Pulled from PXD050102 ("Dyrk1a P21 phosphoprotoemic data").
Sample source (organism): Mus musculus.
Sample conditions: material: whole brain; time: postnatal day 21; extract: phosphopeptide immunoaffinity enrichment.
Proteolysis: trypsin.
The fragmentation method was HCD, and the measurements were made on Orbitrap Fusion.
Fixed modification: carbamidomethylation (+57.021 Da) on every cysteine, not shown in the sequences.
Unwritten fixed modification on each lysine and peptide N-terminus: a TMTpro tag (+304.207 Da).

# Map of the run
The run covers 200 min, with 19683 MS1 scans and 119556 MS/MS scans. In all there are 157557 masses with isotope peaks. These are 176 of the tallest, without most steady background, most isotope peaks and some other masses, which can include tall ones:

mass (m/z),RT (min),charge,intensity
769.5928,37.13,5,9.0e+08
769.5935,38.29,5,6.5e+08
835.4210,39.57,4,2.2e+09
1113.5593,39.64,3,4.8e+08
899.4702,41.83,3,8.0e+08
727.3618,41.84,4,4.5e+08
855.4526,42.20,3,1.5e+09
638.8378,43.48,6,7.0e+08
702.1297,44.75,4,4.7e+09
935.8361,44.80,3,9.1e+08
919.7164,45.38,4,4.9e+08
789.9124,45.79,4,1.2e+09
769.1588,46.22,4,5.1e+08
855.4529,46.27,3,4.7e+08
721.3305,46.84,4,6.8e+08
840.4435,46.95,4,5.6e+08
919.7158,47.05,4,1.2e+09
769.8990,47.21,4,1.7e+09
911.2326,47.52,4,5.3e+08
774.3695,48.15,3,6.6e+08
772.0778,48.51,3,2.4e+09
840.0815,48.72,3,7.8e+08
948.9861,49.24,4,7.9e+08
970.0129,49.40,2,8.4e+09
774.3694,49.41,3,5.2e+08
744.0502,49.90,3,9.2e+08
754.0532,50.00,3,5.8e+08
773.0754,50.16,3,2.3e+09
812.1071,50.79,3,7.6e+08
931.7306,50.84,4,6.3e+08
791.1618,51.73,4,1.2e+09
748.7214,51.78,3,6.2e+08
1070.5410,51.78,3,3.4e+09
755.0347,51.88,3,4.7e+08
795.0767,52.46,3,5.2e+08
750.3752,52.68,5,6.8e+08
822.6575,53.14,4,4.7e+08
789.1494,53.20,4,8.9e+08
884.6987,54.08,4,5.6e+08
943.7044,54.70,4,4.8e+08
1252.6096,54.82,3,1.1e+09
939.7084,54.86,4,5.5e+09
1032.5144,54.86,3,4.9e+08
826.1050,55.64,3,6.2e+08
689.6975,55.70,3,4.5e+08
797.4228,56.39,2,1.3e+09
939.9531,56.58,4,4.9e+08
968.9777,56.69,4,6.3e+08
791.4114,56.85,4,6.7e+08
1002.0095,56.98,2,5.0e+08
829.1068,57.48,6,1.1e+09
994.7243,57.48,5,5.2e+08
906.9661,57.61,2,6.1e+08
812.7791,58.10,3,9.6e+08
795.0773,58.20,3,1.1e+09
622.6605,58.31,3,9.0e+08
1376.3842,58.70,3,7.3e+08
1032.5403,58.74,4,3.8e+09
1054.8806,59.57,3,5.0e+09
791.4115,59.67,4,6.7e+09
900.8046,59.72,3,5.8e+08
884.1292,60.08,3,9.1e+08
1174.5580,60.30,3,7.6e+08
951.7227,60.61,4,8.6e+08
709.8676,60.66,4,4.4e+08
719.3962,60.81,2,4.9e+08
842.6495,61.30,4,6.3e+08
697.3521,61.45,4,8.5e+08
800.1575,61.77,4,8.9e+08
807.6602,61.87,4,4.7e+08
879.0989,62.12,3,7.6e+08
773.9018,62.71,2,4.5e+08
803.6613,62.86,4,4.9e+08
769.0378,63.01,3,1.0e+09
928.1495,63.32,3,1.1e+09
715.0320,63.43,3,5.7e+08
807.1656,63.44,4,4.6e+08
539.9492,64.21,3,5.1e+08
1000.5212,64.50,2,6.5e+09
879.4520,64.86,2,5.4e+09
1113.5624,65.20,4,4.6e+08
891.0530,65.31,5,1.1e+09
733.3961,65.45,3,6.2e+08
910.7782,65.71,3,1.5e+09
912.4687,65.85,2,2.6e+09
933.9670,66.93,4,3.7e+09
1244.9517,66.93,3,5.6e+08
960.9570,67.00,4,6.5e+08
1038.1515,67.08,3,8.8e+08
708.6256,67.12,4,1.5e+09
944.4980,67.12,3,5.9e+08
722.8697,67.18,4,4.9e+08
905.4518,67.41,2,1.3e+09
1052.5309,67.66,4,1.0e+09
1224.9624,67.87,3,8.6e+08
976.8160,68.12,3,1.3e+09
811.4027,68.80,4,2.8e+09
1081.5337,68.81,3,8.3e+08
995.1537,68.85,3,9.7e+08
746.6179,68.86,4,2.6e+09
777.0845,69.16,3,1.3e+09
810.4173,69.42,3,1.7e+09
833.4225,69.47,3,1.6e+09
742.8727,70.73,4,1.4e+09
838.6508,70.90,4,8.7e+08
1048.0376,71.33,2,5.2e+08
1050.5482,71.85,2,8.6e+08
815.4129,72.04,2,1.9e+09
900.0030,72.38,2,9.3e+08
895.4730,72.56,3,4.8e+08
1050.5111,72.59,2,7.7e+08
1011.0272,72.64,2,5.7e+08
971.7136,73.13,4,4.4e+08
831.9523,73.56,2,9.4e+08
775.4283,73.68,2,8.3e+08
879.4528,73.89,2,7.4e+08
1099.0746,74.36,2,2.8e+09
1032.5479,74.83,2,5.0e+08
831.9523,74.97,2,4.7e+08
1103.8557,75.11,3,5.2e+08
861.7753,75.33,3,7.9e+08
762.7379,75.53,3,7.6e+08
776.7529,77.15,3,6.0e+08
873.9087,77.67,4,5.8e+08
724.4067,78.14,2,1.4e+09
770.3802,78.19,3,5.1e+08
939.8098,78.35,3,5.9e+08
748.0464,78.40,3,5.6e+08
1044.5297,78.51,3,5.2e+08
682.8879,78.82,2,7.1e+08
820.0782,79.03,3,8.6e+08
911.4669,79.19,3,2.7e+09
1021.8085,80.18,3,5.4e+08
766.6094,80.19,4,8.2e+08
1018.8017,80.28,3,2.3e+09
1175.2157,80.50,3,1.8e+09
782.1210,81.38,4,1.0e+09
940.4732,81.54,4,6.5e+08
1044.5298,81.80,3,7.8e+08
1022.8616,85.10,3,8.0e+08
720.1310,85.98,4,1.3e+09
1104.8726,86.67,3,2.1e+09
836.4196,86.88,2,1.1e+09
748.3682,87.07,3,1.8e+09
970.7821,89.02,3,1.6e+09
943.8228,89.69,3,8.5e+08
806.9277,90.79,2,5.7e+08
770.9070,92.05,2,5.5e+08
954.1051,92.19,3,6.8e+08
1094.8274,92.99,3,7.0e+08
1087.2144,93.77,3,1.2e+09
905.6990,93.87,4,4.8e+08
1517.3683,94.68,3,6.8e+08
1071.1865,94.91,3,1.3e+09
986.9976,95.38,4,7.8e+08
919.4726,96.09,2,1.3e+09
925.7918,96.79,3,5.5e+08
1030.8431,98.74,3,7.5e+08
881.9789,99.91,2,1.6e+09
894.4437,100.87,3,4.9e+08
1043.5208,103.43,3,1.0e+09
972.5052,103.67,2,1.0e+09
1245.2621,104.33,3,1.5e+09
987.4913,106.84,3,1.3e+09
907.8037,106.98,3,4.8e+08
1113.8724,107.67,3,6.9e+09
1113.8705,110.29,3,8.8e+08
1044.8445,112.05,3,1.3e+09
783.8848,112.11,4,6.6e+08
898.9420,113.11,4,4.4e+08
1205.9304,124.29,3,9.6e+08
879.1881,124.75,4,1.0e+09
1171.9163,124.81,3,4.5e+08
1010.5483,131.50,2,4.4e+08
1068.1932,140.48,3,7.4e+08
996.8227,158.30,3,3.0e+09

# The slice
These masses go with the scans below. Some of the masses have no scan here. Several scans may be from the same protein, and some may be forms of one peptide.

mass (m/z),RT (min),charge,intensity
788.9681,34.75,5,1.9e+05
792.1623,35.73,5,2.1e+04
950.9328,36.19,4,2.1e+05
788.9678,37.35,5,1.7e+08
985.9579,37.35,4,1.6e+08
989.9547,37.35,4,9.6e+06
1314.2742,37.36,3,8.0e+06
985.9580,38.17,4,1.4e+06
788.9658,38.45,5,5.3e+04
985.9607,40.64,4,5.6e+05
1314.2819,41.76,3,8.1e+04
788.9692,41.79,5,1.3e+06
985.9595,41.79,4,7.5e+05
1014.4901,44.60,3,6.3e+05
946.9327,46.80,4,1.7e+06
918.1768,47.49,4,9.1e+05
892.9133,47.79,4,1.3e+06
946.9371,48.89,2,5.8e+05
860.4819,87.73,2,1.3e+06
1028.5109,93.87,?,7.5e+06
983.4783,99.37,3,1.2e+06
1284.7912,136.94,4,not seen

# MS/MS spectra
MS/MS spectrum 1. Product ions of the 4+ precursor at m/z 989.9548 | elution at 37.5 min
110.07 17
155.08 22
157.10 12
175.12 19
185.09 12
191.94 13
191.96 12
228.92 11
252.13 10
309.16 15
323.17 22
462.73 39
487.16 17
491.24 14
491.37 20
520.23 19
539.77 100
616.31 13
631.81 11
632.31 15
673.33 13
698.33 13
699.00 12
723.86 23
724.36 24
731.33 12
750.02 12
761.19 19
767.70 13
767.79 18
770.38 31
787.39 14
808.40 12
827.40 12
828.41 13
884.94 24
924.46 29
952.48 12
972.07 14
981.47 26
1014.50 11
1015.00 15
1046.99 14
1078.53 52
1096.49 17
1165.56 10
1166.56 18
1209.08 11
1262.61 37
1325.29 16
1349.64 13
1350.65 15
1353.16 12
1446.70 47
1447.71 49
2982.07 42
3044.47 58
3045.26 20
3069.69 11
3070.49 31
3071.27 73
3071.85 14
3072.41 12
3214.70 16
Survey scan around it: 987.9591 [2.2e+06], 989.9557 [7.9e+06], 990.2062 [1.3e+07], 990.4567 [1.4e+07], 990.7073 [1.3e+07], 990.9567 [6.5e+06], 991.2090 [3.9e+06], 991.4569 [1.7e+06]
Fragment annotation: 110.07 immonium H; 175.12 y1; 252.13 internal PGP; 309.16 internal PGPG; 323.17 internal PGPA; 462.73 y10(2+); 491.24 y11(2+); 520.23 internal PGGHGN; 539.77 y12(2+); 616.31 y6; 631.81 y14(2+); 632.31 y14(2+) M+1; 673.33 y7; 723.86 y16(2+); 724.36 y16(2+) M+1; 770.38 y8; 827.40 y9; 828.41 y9 M+1; 884.94 y20(2+); 924.46 y10; 981.47 y11; 1078.53 y12; 1165.56 y13; 1262.61 y14; 1349.64 y15; 1350.65 y15 M+1; 1446.70 y16; 1447.71 y16 M+1
Best match: RDSDM(ox)AS(ph)HIQQPGGHGNPGPAPSPSPGPGPGPGASER
Assignment confidence: 0.65
Competing matches: RDS(ph)DM(ox)ASHIQQPGGHGNPGPAPSPSPGPGPGPGASER (confidence 0.25)
The site of the modification is ambiguous.

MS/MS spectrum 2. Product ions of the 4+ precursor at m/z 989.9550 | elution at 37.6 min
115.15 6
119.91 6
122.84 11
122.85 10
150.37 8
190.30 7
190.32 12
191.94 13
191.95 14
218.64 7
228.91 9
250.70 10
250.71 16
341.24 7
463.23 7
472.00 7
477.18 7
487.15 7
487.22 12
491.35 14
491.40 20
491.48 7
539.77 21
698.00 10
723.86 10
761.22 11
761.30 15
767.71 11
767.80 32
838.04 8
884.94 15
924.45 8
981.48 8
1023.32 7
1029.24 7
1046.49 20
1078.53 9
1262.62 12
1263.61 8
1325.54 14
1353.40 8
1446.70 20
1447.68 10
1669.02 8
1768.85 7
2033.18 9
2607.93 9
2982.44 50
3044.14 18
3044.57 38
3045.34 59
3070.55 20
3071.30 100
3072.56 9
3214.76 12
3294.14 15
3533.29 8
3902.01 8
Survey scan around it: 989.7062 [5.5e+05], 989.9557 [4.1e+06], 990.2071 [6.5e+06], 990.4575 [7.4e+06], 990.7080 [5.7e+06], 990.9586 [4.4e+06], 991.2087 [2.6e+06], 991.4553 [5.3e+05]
Fragment annotation: 463.23 b5(2+); 539.77 y12(2+); 723.86 y16(2+); 884.94 y20(2+); 924.45 y10; 981.48 y11; 1078.53 y12; 1262.62 y14; 1263.61 y28-H2O(2+); 1446.70 y16; 1768.85 y20
Best match: RDSDM(ox)AS(ph)HIQQPGGHGNPGPAPSPSPGPGPGPGASER
Assignment confidence: 0.50
Competing matches: RDS(ph)DM(ox)ASHIQQPGGHGNPGPAPSPSPGPGPGPGASER (confidence 0.10)
The site of the modification is ambiguous.

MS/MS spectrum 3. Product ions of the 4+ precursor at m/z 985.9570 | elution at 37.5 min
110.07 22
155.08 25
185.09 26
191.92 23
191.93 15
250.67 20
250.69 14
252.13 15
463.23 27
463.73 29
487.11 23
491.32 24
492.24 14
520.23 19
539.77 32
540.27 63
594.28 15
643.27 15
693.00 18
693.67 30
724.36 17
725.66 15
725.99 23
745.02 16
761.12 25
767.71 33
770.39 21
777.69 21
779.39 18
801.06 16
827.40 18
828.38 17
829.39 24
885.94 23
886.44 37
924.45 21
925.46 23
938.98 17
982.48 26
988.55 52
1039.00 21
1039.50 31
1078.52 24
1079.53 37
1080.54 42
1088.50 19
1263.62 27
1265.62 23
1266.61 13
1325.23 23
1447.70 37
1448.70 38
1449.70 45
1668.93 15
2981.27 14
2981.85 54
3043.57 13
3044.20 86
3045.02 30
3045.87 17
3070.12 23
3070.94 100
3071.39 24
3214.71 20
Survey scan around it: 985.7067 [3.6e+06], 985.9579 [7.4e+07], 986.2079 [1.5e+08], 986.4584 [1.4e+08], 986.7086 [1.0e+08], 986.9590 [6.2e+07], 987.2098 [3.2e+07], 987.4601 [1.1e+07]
Fragment annotation: 110.07 immonium H; 539.77 y12(2+); 594.28 b8-NH3(2+); 770.39 y8; 827.40 y9; 924.45 y10; 925.46 y10 M+1; 1078.52 y12
Best match: RDSDMASHIQQPGGHGNPGPAPSPS(ph)PGPGPGPGASER
Assignment confidence: 0.30
Competing matches: RDSDMAS(ph)HIQQPGGHGNPGPAPSPSPGPGPGPGASER (confidence 0.15); RDSDMASHIQQPGGHGNPGPAPS(ph)PSPGPGPGPGASER (confidence 0.05); RDS(ph)DMASHIQQPGGHGNPGPAPSPSPGPGPGPGASER (confidence 0.05)
The site of the modification is ambiguous.

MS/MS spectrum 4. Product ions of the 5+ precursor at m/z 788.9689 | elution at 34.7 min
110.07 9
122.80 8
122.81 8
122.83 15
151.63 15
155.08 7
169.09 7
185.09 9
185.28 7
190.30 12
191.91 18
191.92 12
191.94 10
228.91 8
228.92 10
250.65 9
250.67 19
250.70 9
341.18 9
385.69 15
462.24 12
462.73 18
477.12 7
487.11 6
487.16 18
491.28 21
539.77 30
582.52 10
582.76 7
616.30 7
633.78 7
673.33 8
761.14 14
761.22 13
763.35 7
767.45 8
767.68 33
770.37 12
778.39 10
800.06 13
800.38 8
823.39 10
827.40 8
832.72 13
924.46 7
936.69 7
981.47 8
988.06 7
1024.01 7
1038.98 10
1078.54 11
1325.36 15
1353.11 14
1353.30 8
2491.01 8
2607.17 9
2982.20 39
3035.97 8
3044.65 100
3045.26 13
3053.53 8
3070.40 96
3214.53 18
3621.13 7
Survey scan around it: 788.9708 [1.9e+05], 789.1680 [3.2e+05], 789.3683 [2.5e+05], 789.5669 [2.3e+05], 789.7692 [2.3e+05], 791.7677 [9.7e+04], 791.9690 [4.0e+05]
Fragment annotation: 110.07 immonium H; 385.69 y8(2+); 462.24 y4; 462.73 y10(2+); 539.77 y12(2+); 616.30 y6; 633.78 b8-H2O(2+); 673.33 y7; 763.35 b10(2+); 770.37 y8; 778.39 b4; 827.40 y9; 924.46 y10; 981.47 y11; 1038.98 y23(2+); 1078.54 y12
Best match: RDSDMAS(ph)HIQQPGGHGNPGPAPSPSPGPGPGPGASER
Assignment confidence: 0.70
Competing matches: RDS(ph)DMASHIQQPGGHGNPGPAPSPSPGPGPGPGASER (confidence 0.15)
The site of the modification is ambiguous.

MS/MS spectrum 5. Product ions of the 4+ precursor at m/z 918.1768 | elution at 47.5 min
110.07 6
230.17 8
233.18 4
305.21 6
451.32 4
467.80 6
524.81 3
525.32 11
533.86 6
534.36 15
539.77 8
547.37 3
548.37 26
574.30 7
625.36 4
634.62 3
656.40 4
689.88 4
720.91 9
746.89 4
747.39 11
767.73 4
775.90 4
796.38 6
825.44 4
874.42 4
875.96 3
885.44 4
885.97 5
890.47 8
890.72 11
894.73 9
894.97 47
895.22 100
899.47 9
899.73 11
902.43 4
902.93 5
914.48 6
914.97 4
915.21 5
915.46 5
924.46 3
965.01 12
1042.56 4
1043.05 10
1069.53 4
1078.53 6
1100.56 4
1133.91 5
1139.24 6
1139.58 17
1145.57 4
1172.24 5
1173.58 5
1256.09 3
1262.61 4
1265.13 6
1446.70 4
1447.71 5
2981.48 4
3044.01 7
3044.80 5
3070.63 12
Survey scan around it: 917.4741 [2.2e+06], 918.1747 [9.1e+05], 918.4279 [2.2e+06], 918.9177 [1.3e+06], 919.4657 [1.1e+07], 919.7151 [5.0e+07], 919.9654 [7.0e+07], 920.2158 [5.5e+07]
Fragment annotation: 110.07 immonium H; 305.21 tag ion; 539.77 y12(2+); 634.62 b15(3+); 902.43 b15-H3PO4(2+); 902.93 b15-H3PO4(2+) M+1; 924.46 y10; 1078.53 y12; 1262.61 y14; 1446.70 y16; 1447.71 y16 M+1
Best match: SDMAS(ph)HIQQPGGHGNPGPAPSPSPGPGPGPGASER
Assignment confidence: 0.30
Competing matches: S(ph)DMASHIQQPGGHGNPGPAPSPSPGPGPGPGASER (confidence 0.20); SDMASHIQQPGGHGNPGPAPS(ph)PSPGPGPGPGASER (confidence 0.10)
The site of the modification is ambiguous.

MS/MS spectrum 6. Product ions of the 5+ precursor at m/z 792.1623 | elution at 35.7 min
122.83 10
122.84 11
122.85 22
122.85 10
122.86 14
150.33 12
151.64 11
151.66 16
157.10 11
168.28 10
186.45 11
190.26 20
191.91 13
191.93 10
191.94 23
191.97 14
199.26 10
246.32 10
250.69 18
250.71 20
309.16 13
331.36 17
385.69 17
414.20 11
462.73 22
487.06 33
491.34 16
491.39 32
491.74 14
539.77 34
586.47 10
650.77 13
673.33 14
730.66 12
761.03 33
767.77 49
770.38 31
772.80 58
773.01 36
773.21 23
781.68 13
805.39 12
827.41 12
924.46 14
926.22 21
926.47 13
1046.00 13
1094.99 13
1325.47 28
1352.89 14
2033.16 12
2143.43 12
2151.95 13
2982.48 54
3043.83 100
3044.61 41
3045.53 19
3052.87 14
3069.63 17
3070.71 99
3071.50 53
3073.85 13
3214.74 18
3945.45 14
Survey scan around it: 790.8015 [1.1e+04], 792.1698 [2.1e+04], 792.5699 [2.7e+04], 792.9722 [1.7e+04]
Fragment annotation: 385.69 y8(2+); 414.20 y9(2+); 462.73 y10(2+); 539.77 y12(2+); 650.77 b8(2+); 673.33 y7; 770.38 y8; 781.68 b19(3+); 827.41 y9; 924.46 y10; 1046.00 b17-H3PO4(2+); 1094.99 b17(2+)
Best match: RDSDM(ox)AS(ph)HIQQPGGHGNPGPAPSPSPGPGPGPGASER
Assignment confidence: 0.45
Competing matches: RDS(ph)DM(ox)ASHIQQPGGHGNPGPAPSPSPGPGPGPGASER (confidence 0.15)
The site of the modification is ambiguous.

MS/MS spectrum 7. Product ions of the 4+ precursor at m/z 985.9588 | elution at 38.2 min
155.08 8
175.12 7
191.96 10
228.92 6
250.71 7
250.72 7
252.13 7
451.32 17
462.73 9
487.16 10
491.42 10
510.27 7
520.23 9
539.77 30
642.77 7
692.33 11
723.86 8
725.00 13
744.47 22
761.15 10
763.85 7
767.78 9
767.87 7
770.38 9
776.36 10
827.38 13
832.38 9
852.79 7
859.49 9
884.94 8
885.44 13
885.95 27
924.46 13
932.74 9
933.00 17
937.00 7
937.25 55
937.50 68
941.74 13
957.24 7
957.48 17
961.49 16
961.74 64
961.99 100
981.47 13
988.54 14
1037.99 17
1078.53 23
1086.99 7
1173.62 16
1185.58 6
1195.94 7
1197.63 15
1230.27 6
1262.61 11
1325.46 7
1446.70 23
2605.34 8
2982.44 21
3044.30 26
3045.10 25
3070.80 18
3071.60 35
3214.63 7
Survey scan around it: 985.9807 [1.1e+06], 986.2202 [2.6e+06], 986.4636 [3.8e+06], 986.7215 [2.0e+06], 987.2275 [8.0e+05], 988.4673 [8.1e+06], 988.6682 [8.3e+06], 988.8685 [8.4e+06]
Fragment annotation: 175.12 y1; 252.13 internal PGP; 462.73 y10(2+); 520.23 internal PGGHGN; 539.77 y12(2+); 642.77 b8(2+); 723.86 y16(2+); 725.00 b17(3+); 770.38 y8; 776.36 b19(3+); 827.38 b11(2+); 832.38 b21(3+); 884.94 y20(2+); 885.44 y20(2+) M+1; 885.95 y20(2+) M+2; 924.46 y10; 981.47 y11; 1037.99 b17-H3PO4(2+); 1078.53 y12; 1086.99 b17(2+); 1262.61 y14; 1446.70 y16
Best match: RDSDMAS(ph)HIQQPGGHGNPGPAPSPSPGPGPGPGASER
Assignment confidence: 0.55
Competing matches: RDS(ph)DMASHIQQPGGHGNPGPAPSPSPGPGPGPGASER (confidence 0.30)
The site of the modification is ambiguous.

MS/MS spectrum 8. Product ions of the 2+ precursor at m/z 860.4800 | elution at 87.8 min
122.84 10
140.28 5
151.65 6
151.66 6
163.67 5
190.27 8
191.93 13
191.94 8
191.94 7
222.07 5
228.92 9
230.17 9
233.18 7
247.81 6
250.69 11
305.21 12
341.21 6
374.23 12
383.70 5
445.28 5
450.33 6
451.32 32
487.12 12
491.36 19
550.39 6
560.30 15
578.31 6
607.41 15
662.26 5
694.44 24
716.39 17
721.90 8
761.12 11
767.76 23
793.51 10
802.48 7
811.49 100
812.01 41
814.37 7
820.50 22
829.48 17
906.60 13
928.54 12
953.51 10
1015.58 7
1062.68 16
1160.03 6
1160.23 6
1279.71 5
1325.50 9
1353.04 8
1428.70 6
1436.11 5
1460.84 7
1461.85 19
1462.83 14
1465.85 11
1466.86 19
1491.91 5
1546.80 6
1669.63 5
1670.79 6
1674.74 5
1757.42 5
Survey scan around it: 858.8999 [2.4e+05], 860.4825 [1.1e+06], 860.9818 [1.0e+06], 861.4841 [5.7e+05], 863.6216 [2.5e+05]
Fragment annotation: 305.21 tag ion; 445.28 b2-H3PO4; 451.32 y1; 550.39 y2; 560.30 b3-H3PO4; 607.41 y3; 694.44 y4; 716.39 b5-H3PO4; 793.51 y5; 811.49 precursor-H3PO4(2+); 814.37 b5; 829.48 b6-H3PO4; 906.60 y6; 928.54 b7-H3PO4; 1015.58 b8-H3PO4; 1062.68 y8
Best match: S(ph)ADGVIVSGVK
Assignment confidence: 0.99
Competing matches: none found

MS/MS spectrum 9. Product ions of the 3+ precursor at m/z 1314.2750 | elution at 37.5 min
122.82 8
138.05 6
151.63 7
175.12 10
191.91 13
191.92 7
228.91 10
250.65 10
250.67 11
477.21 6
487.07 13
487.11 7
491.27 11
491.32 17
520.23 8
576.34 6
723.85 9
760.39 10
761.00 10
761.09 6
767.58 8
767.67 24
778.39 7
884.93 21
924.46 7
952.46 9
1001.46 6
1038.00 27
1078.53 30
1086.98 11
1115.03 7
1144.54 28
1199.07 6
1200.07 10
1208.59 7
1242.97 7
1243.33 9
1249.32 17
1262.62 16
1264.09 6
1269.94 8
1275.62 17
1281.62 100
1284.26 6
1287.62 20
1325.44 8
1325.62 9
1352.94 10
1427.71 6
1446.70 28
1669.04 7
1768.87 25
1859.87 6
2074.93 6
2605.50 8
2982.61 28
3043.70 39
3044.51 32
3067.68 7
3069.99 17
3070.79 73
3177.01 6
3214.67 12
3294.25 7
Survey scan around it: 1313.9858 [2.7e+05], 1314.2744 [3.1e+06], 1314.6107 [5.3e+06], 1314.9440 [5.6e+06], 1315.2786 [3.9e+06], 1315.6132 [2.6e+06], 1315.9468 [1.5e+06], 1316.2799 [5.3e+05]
Fragment annotation: 175.12 y1; 520.23 internal PGGHGN; 576.34 b2; 723.85 y16(2+); 760.39 b4-H3PO4; 778.39 b11-H3PO4(2+); 884.93 y20(2+); 924.46 y10; 952.46 b15-H3PO4(2+); 1038.00 b17-H3PO4(2+); 1078.53 y12; 1086.98 b17(2+); 1115.03 b19-H3PO4(2+); 1144.54 y26(2+); 1199.07 b21-H3PO4(2+); 1200.07 y27-NH3(2+); 1208.59 y27(2+); 1262.62 y14; 1264.09 y28-NH3(2+); 1281.62 precursor-H3PO4(3+); 1427.71 b10-H3PO4; 1446.70 y16; 1768.87 y20
Best match: RDS(ph)DMASHIQQPGGHGNPGPAPSPSPGPGPGPGASER
Assignment confidence: 0.50
Competing matches: RDSDMAS(ph)HIQQPGGHGNPGPAPSPSPGPGPGPGASER (confidence 0.40)
The site of the modification is ambiguous.

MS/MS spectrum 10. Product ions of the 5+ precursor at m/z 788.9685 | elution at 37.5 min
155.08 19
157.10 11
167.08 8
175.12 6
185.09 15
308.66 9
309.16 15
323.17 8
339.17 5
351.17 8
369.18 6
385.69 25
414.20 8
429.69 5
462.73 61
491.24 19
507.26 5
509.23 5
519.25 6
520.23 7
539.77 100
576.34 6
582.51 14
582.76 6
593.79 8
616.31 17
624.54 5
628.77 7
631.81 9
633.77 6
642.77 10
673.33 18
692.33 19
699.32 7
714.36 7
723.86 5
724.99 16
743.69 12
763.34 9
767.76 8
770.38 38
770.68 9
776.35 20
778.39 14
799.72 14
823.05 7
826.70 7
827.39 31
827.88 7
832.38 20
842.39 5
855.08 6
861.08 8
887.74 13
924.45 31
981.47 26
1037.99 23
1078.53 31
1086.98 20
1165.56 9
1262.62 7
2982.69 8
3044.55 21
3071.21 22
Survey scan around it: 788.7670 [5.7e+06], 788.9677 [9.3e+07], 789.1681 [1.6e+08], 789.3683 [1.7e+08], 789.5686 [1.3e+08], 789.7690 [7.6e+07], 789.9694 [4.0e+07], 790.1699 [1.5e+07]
Fragment annotation: 155.08 internal PG; 157.10 internal PS-CO; 167.08 internal PS-H2O; 175.12 y1; 185.09 internal PS; 308.66 y6(2+); 309.16 internal PGPG; 323.17 internal PGPA; 339.17 internal PSPG; 369.18 internal PSPS; 385.69 y8(2+); 414.20 y9(2+); 429.69 b4(2+); 462.73 y10(2+); 491.24 y11(2+); 507.26 internal PGPAPS; 509.23 b10(3+); 519.25 y5; 520.23 internal PGGHGN; 539.77 y12(2+); 576.34 b2; 593.79 b8-H3PO4(2+); 616.31 y6; 631.81 y14(2+); 633.77 b8-H2O(2+); 642.77 b8(2+); 673.33 y7; 699.32 b9(2+); 714.36 b10-H3PO4(2+); 723.86 y16(2+); 724.99 b17(3+); 763.34 b10(2+); 770.38 y8; 776.35 b19(3+); 778.39 b11-H3PO4(2+); 832.38 b21(3+); 924.45 y10; 981.47 y11; 1037.99 b17-H3PO4(2+); 1078.53 y12; 1086.98 b17(2+); 1165.56 y13; 1262.62 y14
Best match: RDS(ph)DMASHIQQPGGHGNPGPAPSPSPGPGPGPGASER
Assignment confidence: 0.75
Competing matches: RDSDMAS(ph)HIQQPGGHGNPGPAPSPSPGPGPGPGASER (confidence 0.20)
The site of the modification is ambiguous.

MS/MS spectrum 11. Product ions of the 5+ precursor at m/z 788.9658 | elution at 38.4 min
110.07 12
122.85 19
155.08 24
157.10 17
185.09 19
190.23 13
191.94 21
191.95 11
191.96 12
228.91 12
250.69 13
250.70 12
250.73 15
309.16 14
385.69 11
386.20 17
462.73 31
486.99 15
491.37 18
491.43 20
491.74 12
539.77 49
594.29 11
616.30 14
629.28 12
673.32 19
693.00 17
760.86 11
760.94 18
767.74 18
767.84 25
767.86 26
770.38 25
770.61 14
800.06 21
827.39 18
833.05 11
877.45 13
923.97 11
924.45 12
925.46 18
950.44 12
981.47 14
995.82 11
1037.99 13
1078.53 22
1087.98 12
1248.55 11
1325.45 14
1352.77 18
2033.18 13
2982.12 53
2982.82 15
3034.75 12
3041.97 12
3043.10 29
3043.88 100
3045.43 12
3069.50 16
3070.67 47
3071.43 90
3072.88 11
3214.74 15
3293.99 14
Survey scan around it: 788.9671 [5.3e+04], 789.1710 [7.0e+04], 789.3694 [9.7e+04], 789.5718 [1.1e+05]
Fragment annotation: 110.07 immonium H; 385.69 y8(2+); 462.73 y10(2+); 539.77 y12(2+); 616.30 y6; 673.32 y7; 770.38 y8; 827.39 y9; 924.45 y10; 981.47 y11; 1037.99 b17-H2O(2+); 1078.53 y12; 1248.55 y27(2+)
Best match: RDSDMASHIQQPGGHGNPGPAPSPS(ph)PGPGPGPGASER
Assignment confidence: 0.35
Competing matches: RDSDMAS(ph)HIQQPGGHGNPGPAPSPSPGPGPGPGASER (confidence 0.10); RDSDMASHIQQPGGHGNPGPAPS(ph)PSPGPGPGPGASER (confidence 0.10)
The site of the modification is ambiguous.

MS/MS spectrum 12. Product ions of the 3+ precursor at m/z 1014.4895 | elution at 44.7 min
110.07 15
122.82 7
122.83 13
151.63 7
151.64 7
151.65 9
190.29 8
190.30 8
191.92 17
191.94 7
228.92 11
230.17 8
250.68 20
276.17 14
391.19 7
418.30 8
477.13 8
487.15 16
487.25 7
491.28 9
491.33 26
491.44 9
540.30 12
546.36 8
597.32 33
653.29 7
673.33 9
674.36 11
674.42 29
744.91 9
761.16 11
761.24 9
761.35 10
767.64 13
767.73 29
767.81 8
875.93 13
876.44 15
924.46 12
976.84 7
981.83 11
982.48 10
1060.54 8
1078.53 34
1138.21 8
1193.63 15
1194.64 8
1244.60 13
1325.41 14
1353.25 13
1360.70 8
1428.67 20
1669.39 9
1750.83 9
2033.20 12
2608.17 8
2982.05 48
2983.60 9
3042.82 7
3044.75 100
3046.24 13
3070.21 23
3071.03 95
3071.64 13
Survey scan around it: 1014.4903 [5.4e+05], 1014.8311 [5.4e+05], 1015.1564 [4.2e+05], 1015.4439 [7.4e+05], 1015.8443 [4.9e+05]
Fragment annotation: 110.07 immonium H; 391.19 y3; 418.30 b1; 540.30 b8(2+); 546.36 b2; 597.32 b9(2+); 673.33 y7; 674.36 b11(2+); 674.42 b3; 875.93 y20-H3PO4(2+); 924.46 y10; 981.83 precursor-H3PO4(3+); 982.48 b17(2+); 1078.53 y12; 1193.63 b9; 1244.60 y14-H3PO4; 1428.67 y16-H3PO4; 1750.83 y20-H3PO4
Best match: IQQPGGHGNPGPAPSPS(ph)PGPGPGPGASER
Assignment confidence: 0.85
Competing matches: IQQPGGHGNPGPAPS(ph)PSPGPGPGPGASER (confidence 0.05)
The site of the modification is ambiguous.

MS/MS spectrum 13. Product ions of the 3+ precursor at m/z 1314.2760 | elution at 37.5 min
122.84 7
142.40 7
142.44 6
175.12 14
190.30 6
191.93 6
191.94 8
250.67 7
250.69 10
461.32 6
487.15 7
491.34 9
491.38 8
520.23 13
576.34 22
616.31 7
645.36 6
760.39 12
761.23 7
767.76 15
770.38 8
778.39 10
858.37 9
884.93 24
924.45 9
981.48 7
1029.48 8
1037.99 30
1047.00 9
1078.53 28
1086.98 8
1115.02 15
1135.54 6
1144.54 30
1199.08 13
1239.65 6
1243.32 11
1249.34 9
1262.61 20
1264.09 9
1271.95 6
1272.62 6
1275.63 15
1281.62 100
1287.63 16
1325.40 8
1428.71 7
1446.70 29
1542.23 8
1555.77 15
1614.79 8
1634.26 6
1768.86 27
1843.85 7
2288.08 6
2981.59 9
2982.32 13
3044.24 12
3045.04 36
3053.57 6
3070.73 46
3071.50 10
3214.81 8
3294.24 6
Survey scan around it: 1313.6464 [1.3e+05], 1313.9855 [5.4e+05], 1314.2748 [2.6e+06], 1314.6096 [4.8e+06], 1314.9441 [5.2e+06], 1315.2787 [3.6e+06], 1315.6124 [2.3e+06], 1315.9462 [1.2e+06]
Fragment annotation: 175.12 y1; 461.32 b1; 520.23 internal PGGHGN; 576.34 b2; 616.31 y6; 645.36 b3-H3PO4; 760.39 b4-H3PO4; 770.38 y8; 778.39 b11-H3PO4(2+); 858.37 b4; 884.93 y20(2+); 924.45 y10; 981.48 y11; 1037.99 b17-H3PO4(2+); 1078.53 y12; 1086.98 b17(2+); 1115.02 b19-H3PO4(2+); 1135.54 y26-H2O(2+); 1144.54 y26(2+); 1199.08 b21-H3PO4(2+); 1262.61 y14; 1264.09 y28-NH3(2+); 1272.62 y28(2+); 1281.62 precursor-H3PO4(3+); 1446.70 y16; 1542.23 y33(2+); 1555.77 b11-H3PO4; 1614.79 y18; 1634.26 y35-H3PO4(2+); 1768.86 y20; 2288.08 y26
Best match: RDS(ph)DMASHIQQPGGHGNPGPAPSPSPGPGPGPGASER
Assignment confidence: 0.90
Competing matches: none found

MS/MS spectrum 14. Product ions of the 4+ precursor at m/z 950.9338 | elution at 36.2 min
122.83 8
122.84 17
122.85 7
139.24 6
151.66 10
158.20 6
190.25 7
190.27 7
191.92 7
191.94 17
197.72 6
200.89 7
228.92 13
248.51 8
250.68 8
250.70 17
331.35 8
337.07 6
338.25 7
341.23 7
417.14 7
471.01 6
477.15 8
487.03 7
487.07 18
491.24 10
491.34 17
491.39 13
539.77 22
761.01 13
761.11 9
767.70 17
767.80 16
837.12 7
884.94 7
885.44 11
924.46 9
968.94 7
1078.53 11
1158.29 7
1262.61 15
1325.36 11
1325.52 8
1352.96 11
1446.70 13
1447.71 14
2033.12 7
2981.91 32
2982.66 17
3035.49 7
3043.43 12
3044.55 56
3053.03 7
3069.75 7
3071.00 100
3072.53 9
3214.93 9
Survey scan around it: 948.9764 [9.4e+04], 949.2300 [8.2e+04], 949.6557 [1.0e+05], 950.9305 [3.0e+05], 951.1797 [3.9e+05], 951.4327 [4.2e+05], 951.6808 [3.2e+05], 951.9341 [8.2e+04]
Fragment annotation: 491.24 y11(2+); 539.77 y12(2+); 884.94 y20(2+); 885.44 y20(2+) M+1; 924.46 y10; 1078.53 y12; 1262.61 y14; 1446.70 y16; 1447.71 y16 M+1
Best match: DSDM(ox)AS(ph)HIQQPGGHGNPGPAPSPSPGPGPGPGASER
Assignment confidence: 0.35
Competing matches: DS(ph)DM(ox)ASHIQQPGGHGNPGPAPSPSPGPGPGPGASER (confidence 0.25)
The site of the modification is ambiguous.

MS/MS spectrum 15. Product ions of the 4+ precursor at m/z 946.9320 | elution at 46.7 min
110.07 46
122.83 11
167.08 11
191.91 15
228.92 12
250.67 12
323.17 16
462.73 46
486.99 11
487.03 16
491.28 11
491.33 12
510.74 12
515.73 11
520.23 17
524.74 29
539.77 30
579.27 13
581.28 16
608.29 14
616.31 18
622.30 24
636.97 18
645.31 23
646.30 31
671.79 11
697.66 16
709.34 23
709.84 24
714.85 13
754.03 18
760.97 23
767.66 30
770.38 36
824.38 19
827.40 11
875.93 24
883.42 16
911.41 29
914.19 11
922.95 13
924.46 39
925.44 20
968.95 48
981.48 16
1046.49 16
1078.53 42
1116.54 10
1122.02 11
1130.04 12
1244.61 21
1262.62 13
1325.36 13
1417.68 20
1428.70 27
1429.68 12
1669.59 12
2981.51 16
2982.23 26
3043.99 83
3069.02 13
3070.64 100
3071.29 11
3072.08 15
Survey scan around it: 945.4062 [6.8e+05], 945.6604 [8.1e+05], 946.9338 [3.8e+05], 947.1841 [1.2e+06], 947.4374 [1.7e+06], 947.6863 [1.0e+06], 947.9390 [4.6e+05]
Relative to scan 13, the neutral mass is about 156.11 Da lighter. Shared peaks include that scan's y6, y8, y10, y11 and y12.
Fragment annotation: 110.07 immonium H; 323.17 internal PGPA; 462.73 y10(2+); 515.73 b7-H2O(2+); 520.23 internal PGGHGN; 524.74 b7(2+); 539.77 y12(2+); 581.28 b8(2+); 608.29 b15(3+); 616.31 y6; 622.30 b3; 645.31 b9(2+); 646.30 b16(3+); 671.79 y14(2+); 697.66 b18(3+); 709.34 b10(2+); 709.84 b10(2+) M+1; 714.85 y16-H3PO4(2+); 770.38 y8; 824.38 b5; 827.40 y9; 875.93 y20-H3PO4(2+); 883.42 b14(2+); 911.41 b6; 924.46 y10; 968.95 b16(2+); 981.48 y11; 1078.53 y12; 1130.04 b20(2+); 1244.61 y14-H3PO4; 1417.68 b10; 1428.70 y16-H3PO4
Best match: DSDMASHIQQPGGHGNPGPAPSPS(ph)PGPGPGPGASER
Assignment confidence: 0.70
Competing matches: DSDMASHIQQPGGHGNPGPAPS(ph)PSPGPGPGPGASER (confidence 0.30)
The site of the modification is ambiguous.

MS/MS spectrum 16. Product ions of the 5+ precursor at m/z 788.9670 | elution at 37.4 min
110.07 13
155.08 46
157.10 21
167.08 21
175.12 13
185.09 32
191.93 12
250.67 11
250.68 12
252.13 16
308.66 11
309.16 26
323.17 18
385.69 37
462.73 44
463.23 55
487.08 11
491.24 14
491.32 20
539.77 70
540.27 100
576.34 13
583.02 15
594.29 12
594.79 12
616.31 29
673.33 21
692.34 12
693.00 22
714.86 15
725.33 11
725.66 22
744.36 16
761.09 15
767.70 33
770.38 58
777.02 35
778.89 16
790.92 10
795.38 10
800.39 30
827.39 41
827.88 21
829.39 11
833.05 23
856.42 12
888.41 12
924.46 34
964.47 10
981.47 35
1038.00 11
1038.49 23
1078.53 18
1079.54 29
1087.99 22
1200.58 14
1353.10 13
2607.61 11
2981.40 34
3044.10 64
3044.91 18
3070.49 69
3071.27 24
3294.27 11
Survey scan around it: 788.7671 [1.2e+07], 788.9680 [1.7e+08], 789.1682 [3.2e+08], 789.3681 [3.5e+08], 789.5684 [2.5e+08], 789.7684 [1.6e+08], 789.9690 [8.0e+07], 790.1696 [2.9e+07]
Fragment annotation: 110.07 immonium H; 175.12 y1; 252.13 internal PGP; 308.66 y6(2+); 309.16 internal PGPG; 323.17 internal PGPA; 385.69 y8(2+); 462.73 y10(2+); 463.23 internal PGPGPG; 491.24 y11(2+); 539.77 y12(2+); 576.34 b2; 616.31 y6; 673.33 y7; 693.00 y23(3+); 770.38 y8; 924.46 y10; 981.47 y11; 1038.00 b17-H3PO4(2+); 1038.49 b17-H3PO4(2+) M+1; 1078.53 y12
Best match: RDSDMAS(ph)HIQQPGGHGNPGPAPSPSPGPGPGPGASER
Assignment confidence: 0.35
Competing matches: RDS(ph)DMASHIQQPGGHGNPGPAPSPSPGPGPGPGASER (confidence 0.25); RDSDMASHIQQPGGHGNPGPAPSPS(ph)PGPGPGPGASER (confidence 0.20); RDSDMASHIQQPGGHGNPGPAPS(ph)PSPGPGPGPGASER (confidence 0.05)
The site of the modification is ambiguous.

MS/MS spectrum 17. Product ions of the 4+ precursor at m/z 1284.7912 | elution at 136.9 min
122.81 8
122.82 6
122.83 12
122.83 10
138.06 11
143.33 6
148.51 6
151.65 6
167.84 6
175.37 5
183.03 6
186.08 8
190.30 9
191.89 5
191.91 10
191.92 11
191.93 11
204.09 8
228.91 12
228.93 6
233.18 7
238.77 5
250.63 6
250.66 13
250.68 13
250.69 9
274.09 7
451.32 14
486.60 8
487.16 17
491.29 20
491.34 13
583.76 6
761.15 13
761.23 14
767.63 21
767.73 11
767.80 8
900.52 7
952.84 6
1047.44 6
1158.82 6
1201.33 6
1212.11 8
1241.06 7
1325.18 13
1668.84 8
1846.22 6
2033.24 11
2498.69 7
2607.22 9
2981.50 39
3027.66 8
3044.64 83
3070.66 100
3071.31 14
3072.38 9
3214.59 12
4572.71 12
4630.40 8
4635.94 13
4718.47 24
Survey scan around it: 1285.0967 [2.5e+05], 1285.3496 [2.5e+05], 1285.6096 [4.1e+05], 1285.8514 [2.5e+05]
Fragment annotation: -
Best match: not identified

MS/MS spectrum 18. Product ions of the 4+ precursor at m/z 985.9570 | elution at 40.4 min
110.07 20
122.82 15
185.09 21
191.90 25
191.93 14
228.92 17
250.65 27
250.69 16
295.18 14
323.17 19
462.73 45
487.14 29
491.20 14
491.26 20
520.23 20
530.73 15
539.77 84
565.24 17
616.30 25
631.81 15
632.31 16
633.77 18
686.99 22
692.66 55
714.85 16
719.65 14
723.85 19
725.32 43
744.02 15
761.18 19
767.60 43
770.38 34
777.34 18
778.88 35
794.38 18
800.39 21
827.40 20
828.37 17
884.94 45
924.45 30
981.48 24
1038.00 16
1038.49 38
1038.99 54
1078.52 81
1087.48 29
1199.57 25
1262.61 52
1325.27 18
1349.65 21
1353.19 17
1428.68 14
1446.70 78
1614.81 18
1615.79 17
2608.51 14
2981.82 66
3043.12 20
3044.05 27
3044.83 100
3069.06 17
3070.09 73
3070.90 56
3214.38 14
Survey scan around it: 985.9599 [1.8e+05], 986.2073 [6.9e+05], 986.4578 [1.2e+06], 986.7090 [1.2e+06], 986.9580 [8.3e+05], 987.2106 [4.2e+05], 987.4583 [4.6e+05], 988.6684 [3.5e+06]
The same neutral mass as scan 13, at another charge, but 3 min later. Shared peaks include scan 13's y8, y10, y11, y12, y14, y16, y18 and y20(2+).
Fragment annotation: 110.07 immonium H; 185.09 internal PS; 323.17 internal PGPA; 462.73 y10(2+); 520.23 internal PGGHGN; 530.73 b6(2+); 539.77 y12(2+); 565.24 b7-H2O(2+); 616.30 y6; 631.81 y14(2+); 632.31 y14(2+) M+1; 633.77 b8-H2O(2+); 714.85 y16-H2O(2+); 723.85 y16(2+); 725.32 b3-H2O; 770.38 y8; 827.40 y9; 884.94 y20(2+); 924.45 y10; 981.48 y11; 1038.00 b17-H3PO4(2+); 1038.49 b17-H3PO4(2+) M+1; 1038.99 y23(2+); 1078.52 y12; 1199.57 y27-H2O(2+); 1262.61 y14; 1349.65 y15; 1428.68 y16-H2O; 1446.70 y16; 1614.81 y18
Best match: RDS(ph)DMASHIQQPGGHGNPGPAPSPSPGPGPGPGASER
Assignment confidence: 0.65
Competing matches: RDSDMAS(ph)HIQQPGGHGNPGPAPSPSPGPGPGPGASER (confidence 0.25)
The site of the modification is ambiguous.

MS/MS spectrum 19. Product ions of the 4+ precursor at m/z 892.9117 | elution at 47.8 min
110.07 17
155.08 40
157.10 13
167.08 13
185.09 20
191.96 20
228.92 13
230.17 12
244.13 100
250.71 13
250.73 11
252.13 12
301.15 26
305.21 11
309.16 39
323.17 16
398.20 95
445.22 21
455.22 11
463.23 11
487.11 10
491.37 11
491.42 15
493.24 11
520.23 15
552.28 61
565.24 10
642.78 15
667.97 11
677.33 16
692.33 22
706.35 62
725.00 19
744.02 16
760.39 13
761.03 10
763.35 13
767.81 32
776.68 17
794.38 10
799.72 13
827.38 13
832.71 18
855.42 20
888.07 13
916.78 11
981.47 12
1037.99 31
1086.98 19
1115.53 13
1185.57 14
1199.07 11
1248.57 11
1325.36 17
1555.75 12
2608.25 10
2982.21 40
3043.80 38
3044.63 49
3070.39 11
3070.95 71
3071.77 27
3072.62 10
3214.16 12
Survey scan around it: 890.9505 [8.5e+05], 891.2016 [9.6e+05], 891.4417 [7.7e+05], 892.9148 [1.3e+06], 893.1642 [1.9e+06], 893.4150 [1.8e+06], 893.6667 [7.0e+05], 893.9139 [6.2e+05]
Relative to scan 13, the neutral mass is about 372.19 Da lighter. Recurring here: that scan's b17(2+). Moved by the same mass: scan 13's y8 to 398.20 (y5 here), y10 to 552.28 (y7 here), y12 to 706.35 (y9 here).
Fragment annotation: 110.07 immonium H; 244.13 y3; 252.13 internal PGP; 301.15 y4; 305.21 tag ion; 309.16 internal PGPG; 323.17 internal PGPA; 398.20 y5; 455.22 y6; 463.23 internal PGPGPG; 493.24 internal PSPGPG; 520.23 internal PGGHGN; 552.28 y7; 565.24 b7-H2O(2+); 642.78 b8(2+); 667.97 b15(3+); 706.35 y9; 725.00 b17(3+); 760.39 b4-H3PO4; 763.35 b10(2+); 827.38 b11(2+); 855.42 b13-H3PO4(2+); 1037.99 b17-H3PO4(2+); 1086.98 b17(2+); 1199.07 b21-H3PO4(2+); 1555.75 b11-H3PO4
Best match: RDS(ph)DMASHIQQPGGHGNPGPAPSPSPGPGPGPGA
Assignment confidence: 0.55
Competing matches: RDSDMAS(ph)HIQQPGGHGNPGPAPSPSPGPGPGPGA (confidence 0.30)
The site of the modification is ambiguous.

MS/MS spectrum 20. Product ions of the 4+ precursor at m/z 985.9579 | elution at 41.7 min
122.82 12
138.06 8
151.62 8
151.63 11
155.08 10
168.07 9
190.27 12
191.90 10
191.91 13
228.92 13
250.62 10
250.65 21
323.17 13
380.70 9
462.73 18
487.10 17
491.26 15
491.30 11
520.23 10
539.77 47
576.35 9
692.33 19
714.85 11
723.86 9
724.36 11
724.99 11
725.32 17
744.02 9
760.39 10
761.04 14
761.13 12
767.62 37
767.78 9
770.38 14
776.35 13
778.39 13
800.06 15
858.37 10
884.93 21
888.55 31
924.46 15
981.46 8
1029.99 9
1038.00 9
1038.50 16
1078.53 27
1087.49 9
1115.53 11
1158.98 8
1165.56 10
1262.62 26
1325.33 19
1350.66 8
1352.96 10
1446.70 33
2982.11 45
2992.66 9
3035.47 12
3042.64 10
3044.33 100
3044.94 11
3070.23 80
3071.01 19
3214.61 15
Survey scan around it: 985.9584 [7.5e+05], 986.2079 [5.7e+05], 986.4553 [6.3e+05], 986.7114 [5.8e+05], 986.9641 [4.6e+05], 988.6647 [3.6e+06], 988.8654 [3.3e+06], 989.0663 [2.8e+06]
The same neutral mass as scan 13, in a different charge state, but 4 min later. Recurring here: scan 13's b2, b4, y8, y10, y12, y14, y16 and y20(2+).
Fragment annotation: 323.17 internal PGPA; 380.70 b4-H3PO4(2+); 462.73 y10(2+); 520.23 internal PGGHGN; 539.77 y12(2+); 576.35 b2; 714.85 y16-H2O(2+); 723.86 y16(2+); 724.36 y16(2+) M+1; 724.99 b17(3+); 725.32 b3-H2O; 760.39 b4-H3PO4; 770.38 y8; 776.35 b19(3+); 778.39 b11-H3PO4(2+); 858.37 b4; 884.93 y20(2+); 924.46 y10; 1029.99 y23-H2O(2+); 1038.00 b17-H3PO4(2+); 1038.50 b17-H3PO4(2+) M+1; 1078.53 y12; 1165.56 y13; 1262.62 y14; 1446.70 y16
Best match: RDS(ph)DMASHIQQPGGHGNPGPAPSPSPGPGPGPGASER
Assignment confidence: 0.90
Competing matches: none found

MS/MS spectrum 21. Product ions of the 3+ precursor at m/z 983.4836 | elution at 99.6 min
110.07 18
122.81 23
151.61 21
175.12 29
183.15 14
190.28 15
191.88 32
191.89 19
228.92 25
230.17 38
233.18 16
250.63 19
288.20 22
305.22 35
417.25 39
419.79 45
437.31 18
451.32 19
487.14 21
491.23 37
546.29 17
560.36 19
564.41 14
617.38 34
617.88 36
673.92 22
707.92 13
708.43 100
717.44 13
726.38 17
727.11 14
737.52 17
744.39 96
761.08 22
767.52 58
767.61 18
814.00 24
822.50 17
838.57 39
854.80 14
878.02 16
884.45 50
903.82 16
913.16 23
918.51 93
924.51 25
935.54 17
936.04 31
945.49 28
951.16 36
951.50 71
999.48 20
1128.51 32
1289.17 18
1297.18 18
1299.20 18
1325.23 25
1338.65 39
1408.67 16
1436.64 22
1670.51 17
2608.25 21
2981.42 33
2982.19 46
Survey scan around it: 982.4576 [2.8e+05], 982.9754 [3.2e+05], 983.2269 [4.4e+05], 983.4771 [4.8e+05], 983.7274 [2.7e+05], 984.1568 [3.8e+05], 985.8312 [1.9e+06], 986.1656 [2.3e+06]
Fragment annotation: -
Best match: unidentified

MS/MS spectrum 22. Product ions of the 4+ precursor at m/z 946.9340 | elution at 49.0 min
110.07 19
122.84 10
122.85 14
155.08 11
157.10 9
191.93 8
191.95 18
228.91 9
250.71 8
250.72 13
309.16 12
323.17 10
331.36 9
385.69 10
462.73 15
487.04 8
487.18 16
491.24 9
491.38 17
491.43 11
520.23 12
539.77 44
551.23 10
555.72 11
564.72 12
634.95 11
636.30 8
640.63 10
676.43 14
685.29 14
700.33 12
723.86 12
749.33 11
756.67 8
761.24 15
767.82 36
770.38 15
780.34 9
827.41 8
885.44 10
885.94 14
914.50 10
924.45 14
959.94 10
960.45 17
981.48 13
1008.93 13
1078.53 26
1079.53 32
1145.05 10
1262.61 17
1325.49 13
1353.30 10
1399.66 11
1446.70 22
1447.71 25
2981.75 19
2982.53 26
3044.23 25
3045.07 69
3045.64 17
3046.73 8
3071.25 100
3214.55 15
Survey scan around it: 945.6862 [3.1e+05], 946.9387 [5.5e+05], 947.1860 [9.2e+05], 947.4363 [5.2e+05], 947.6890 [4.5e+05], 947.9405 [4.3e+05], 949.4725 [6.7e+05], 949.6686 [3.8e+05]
Compared with scan 20, this peptide measures about 156.10 Da lighter. The peaks in common include scan 20's y8, y10, y10(2+), y12, y12(2+), y14, y16 and y16(2+).
Fragment annotation: 110.07 immonium H; 309.16 internal PGPG; 323.17 internal PGPA; 385.69 y8(2+); 462.73 y10(2+); 491.24 y11(2+); 520.23 internal PGGHGN; 539.77 y12(2+); 555.72 b7-H2O(2+); 564.72 b7(2+); 634.95 b15(3+); 636.30 b9-H3PO4(2+); 685.29 b9(2+); 700.33 b10-H3PO4(2+); 723.86 y16(2+); 749.33 b10(2+); 756.67 b19(3+); 770.38 y8; 780.34 b20(3+); 827.41 y9; 924.45 y10; 959.94 b16-H3PO4(2+); 960.45 b16-H3PO4(2+) M+1; 981.48 y11; 1008.93 b16(2+); 1078.53 y12; 1079.53 y12 M+1; 1262.61 y14; 1399.66 b10-H3PO4; 1446.70 y16; 1447.71 y16 M+1
Best match: DSDMAS(ph)HIQQPGGHGNPGPAPSPSPGPGPGPGASER
Assignment confidence: 0.50
Competing matches: DS(ph)DMASHIQQPGGHGNPGPAPSPSPGPGPGPGASER (confidence 0.40)
The site of the modification is ambiguous.

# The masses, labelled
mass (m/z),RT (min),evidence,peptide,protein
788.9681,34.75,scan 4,RDSDMAS(ph)HIQQPGGHGNPGPAPSPSPGPGPGPGASER (site uncertain),Slc7a10
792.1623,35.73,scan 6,RDSDM(ox)AS(ph)HIQQPGGHGNPGPAPSPSPGPGPGPGASER (only a guess),"Slc7a10, if the peptide is right"
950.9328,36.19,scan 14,DSDM(ox)AS(ph)HIQQPGGHGNPGPAPSPSPGPGPGPGASER (only a guess),"Slc7a10, if the peptide is right"
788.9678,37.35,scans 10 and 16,RDS(ph)DMASHIQQPGGHGNPGPAPSPSPGPGPGPGASER (site uncertain),Slc7a10
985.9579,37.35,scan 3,RDSDMASHIQQPGGHGNPGPAPSPS(ph)PGPGPGPGASER (only a guess),"Slc7a10, if the peptide is right"
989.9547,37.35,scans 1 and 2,RDSDM(ox)AS(ph)HIQQPGGHGNPGPAPSPSPGPGPGPGASER (site uncertain),Slc7a10
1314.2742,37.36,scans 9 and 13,RDS(ph)DMASHIQQPGGHGNPGPAPSPSPGPGPGPGASER,Slc7a10
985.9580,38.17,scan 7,RDSDMAS(ph)HIQQPGGHGNPGPAPSPSPGPGPGPGASER (site uncertain),Slc7a10
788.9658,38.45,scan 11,RDSDMASHIQQPGGHGNPGPAPSPS(ph)PGPGPGPGASER (only a guess),"Slc7a10, if the peptide is right"
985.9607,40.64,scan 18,RDS(ph)DMASHIQQPGGHGNPGPAPSPSPGPGPGPGASER (site uncertain),Slc7a10
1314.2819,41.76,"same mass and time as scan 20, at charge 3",RDS(ph)DMASHIQQPGGHGNPGPAPSPSPGPGPGPGASER,Slc7a10
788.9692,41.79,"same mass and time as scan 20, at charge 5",RDS(ph)DMASHIQQPGGHGNPGPAPSPSPGPGPGPGASER,Slc7a10
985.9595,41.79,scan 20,RDS(ph)DMASHIQQPGGHGNPGPAPSPSPGPGPGPGASER,Slc7a10
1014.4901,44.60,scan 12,IQQPGGHGNPGPAPSPS(ph)PGPGPGPGASER (site uncertain),Slc7a10
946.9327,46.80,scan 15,DSDMASHIQQPGGHGNPGPAPSPS(ph)PGPGPGPGASER (site uncertain),Slc7a10
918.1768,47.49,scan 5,SDMAS(ph)HIQQPGGHGNPGPAPSPSPGPGPGPGASER (only a guess),"Slc7a10, if the peptide is right"
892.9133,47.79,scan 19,RDS(ph)DMASHIQQPGGHGNPGPAPSPSPGPGPGPGA (site uncertain),Slc7a10
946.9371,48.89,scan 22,DSDMAS(ph)HIQQPGGHGNPGPAPSPSPGPGPGPGASER (site uncertain),Slc7a10
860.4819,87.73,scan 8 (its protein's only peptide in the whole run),S(ph)ADGVIVSGVK,Snx6 (rests on one peptide)
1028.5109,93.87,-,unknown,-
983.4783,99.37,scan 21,unknown,-
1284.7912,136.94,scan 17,unknown,-

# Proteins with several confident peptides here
- Scans 1, 4, 7, 9, 10, 12, 13, 15, 16, 18, 19, 20 and 22: 4 peptides of Asc-type amino acid transporter 1 (Slc7a10, P63115). These scans cover residues 3-39 of its 530 residues. Scans 2, 3, 5, 6, 11 and 14 may belong here too.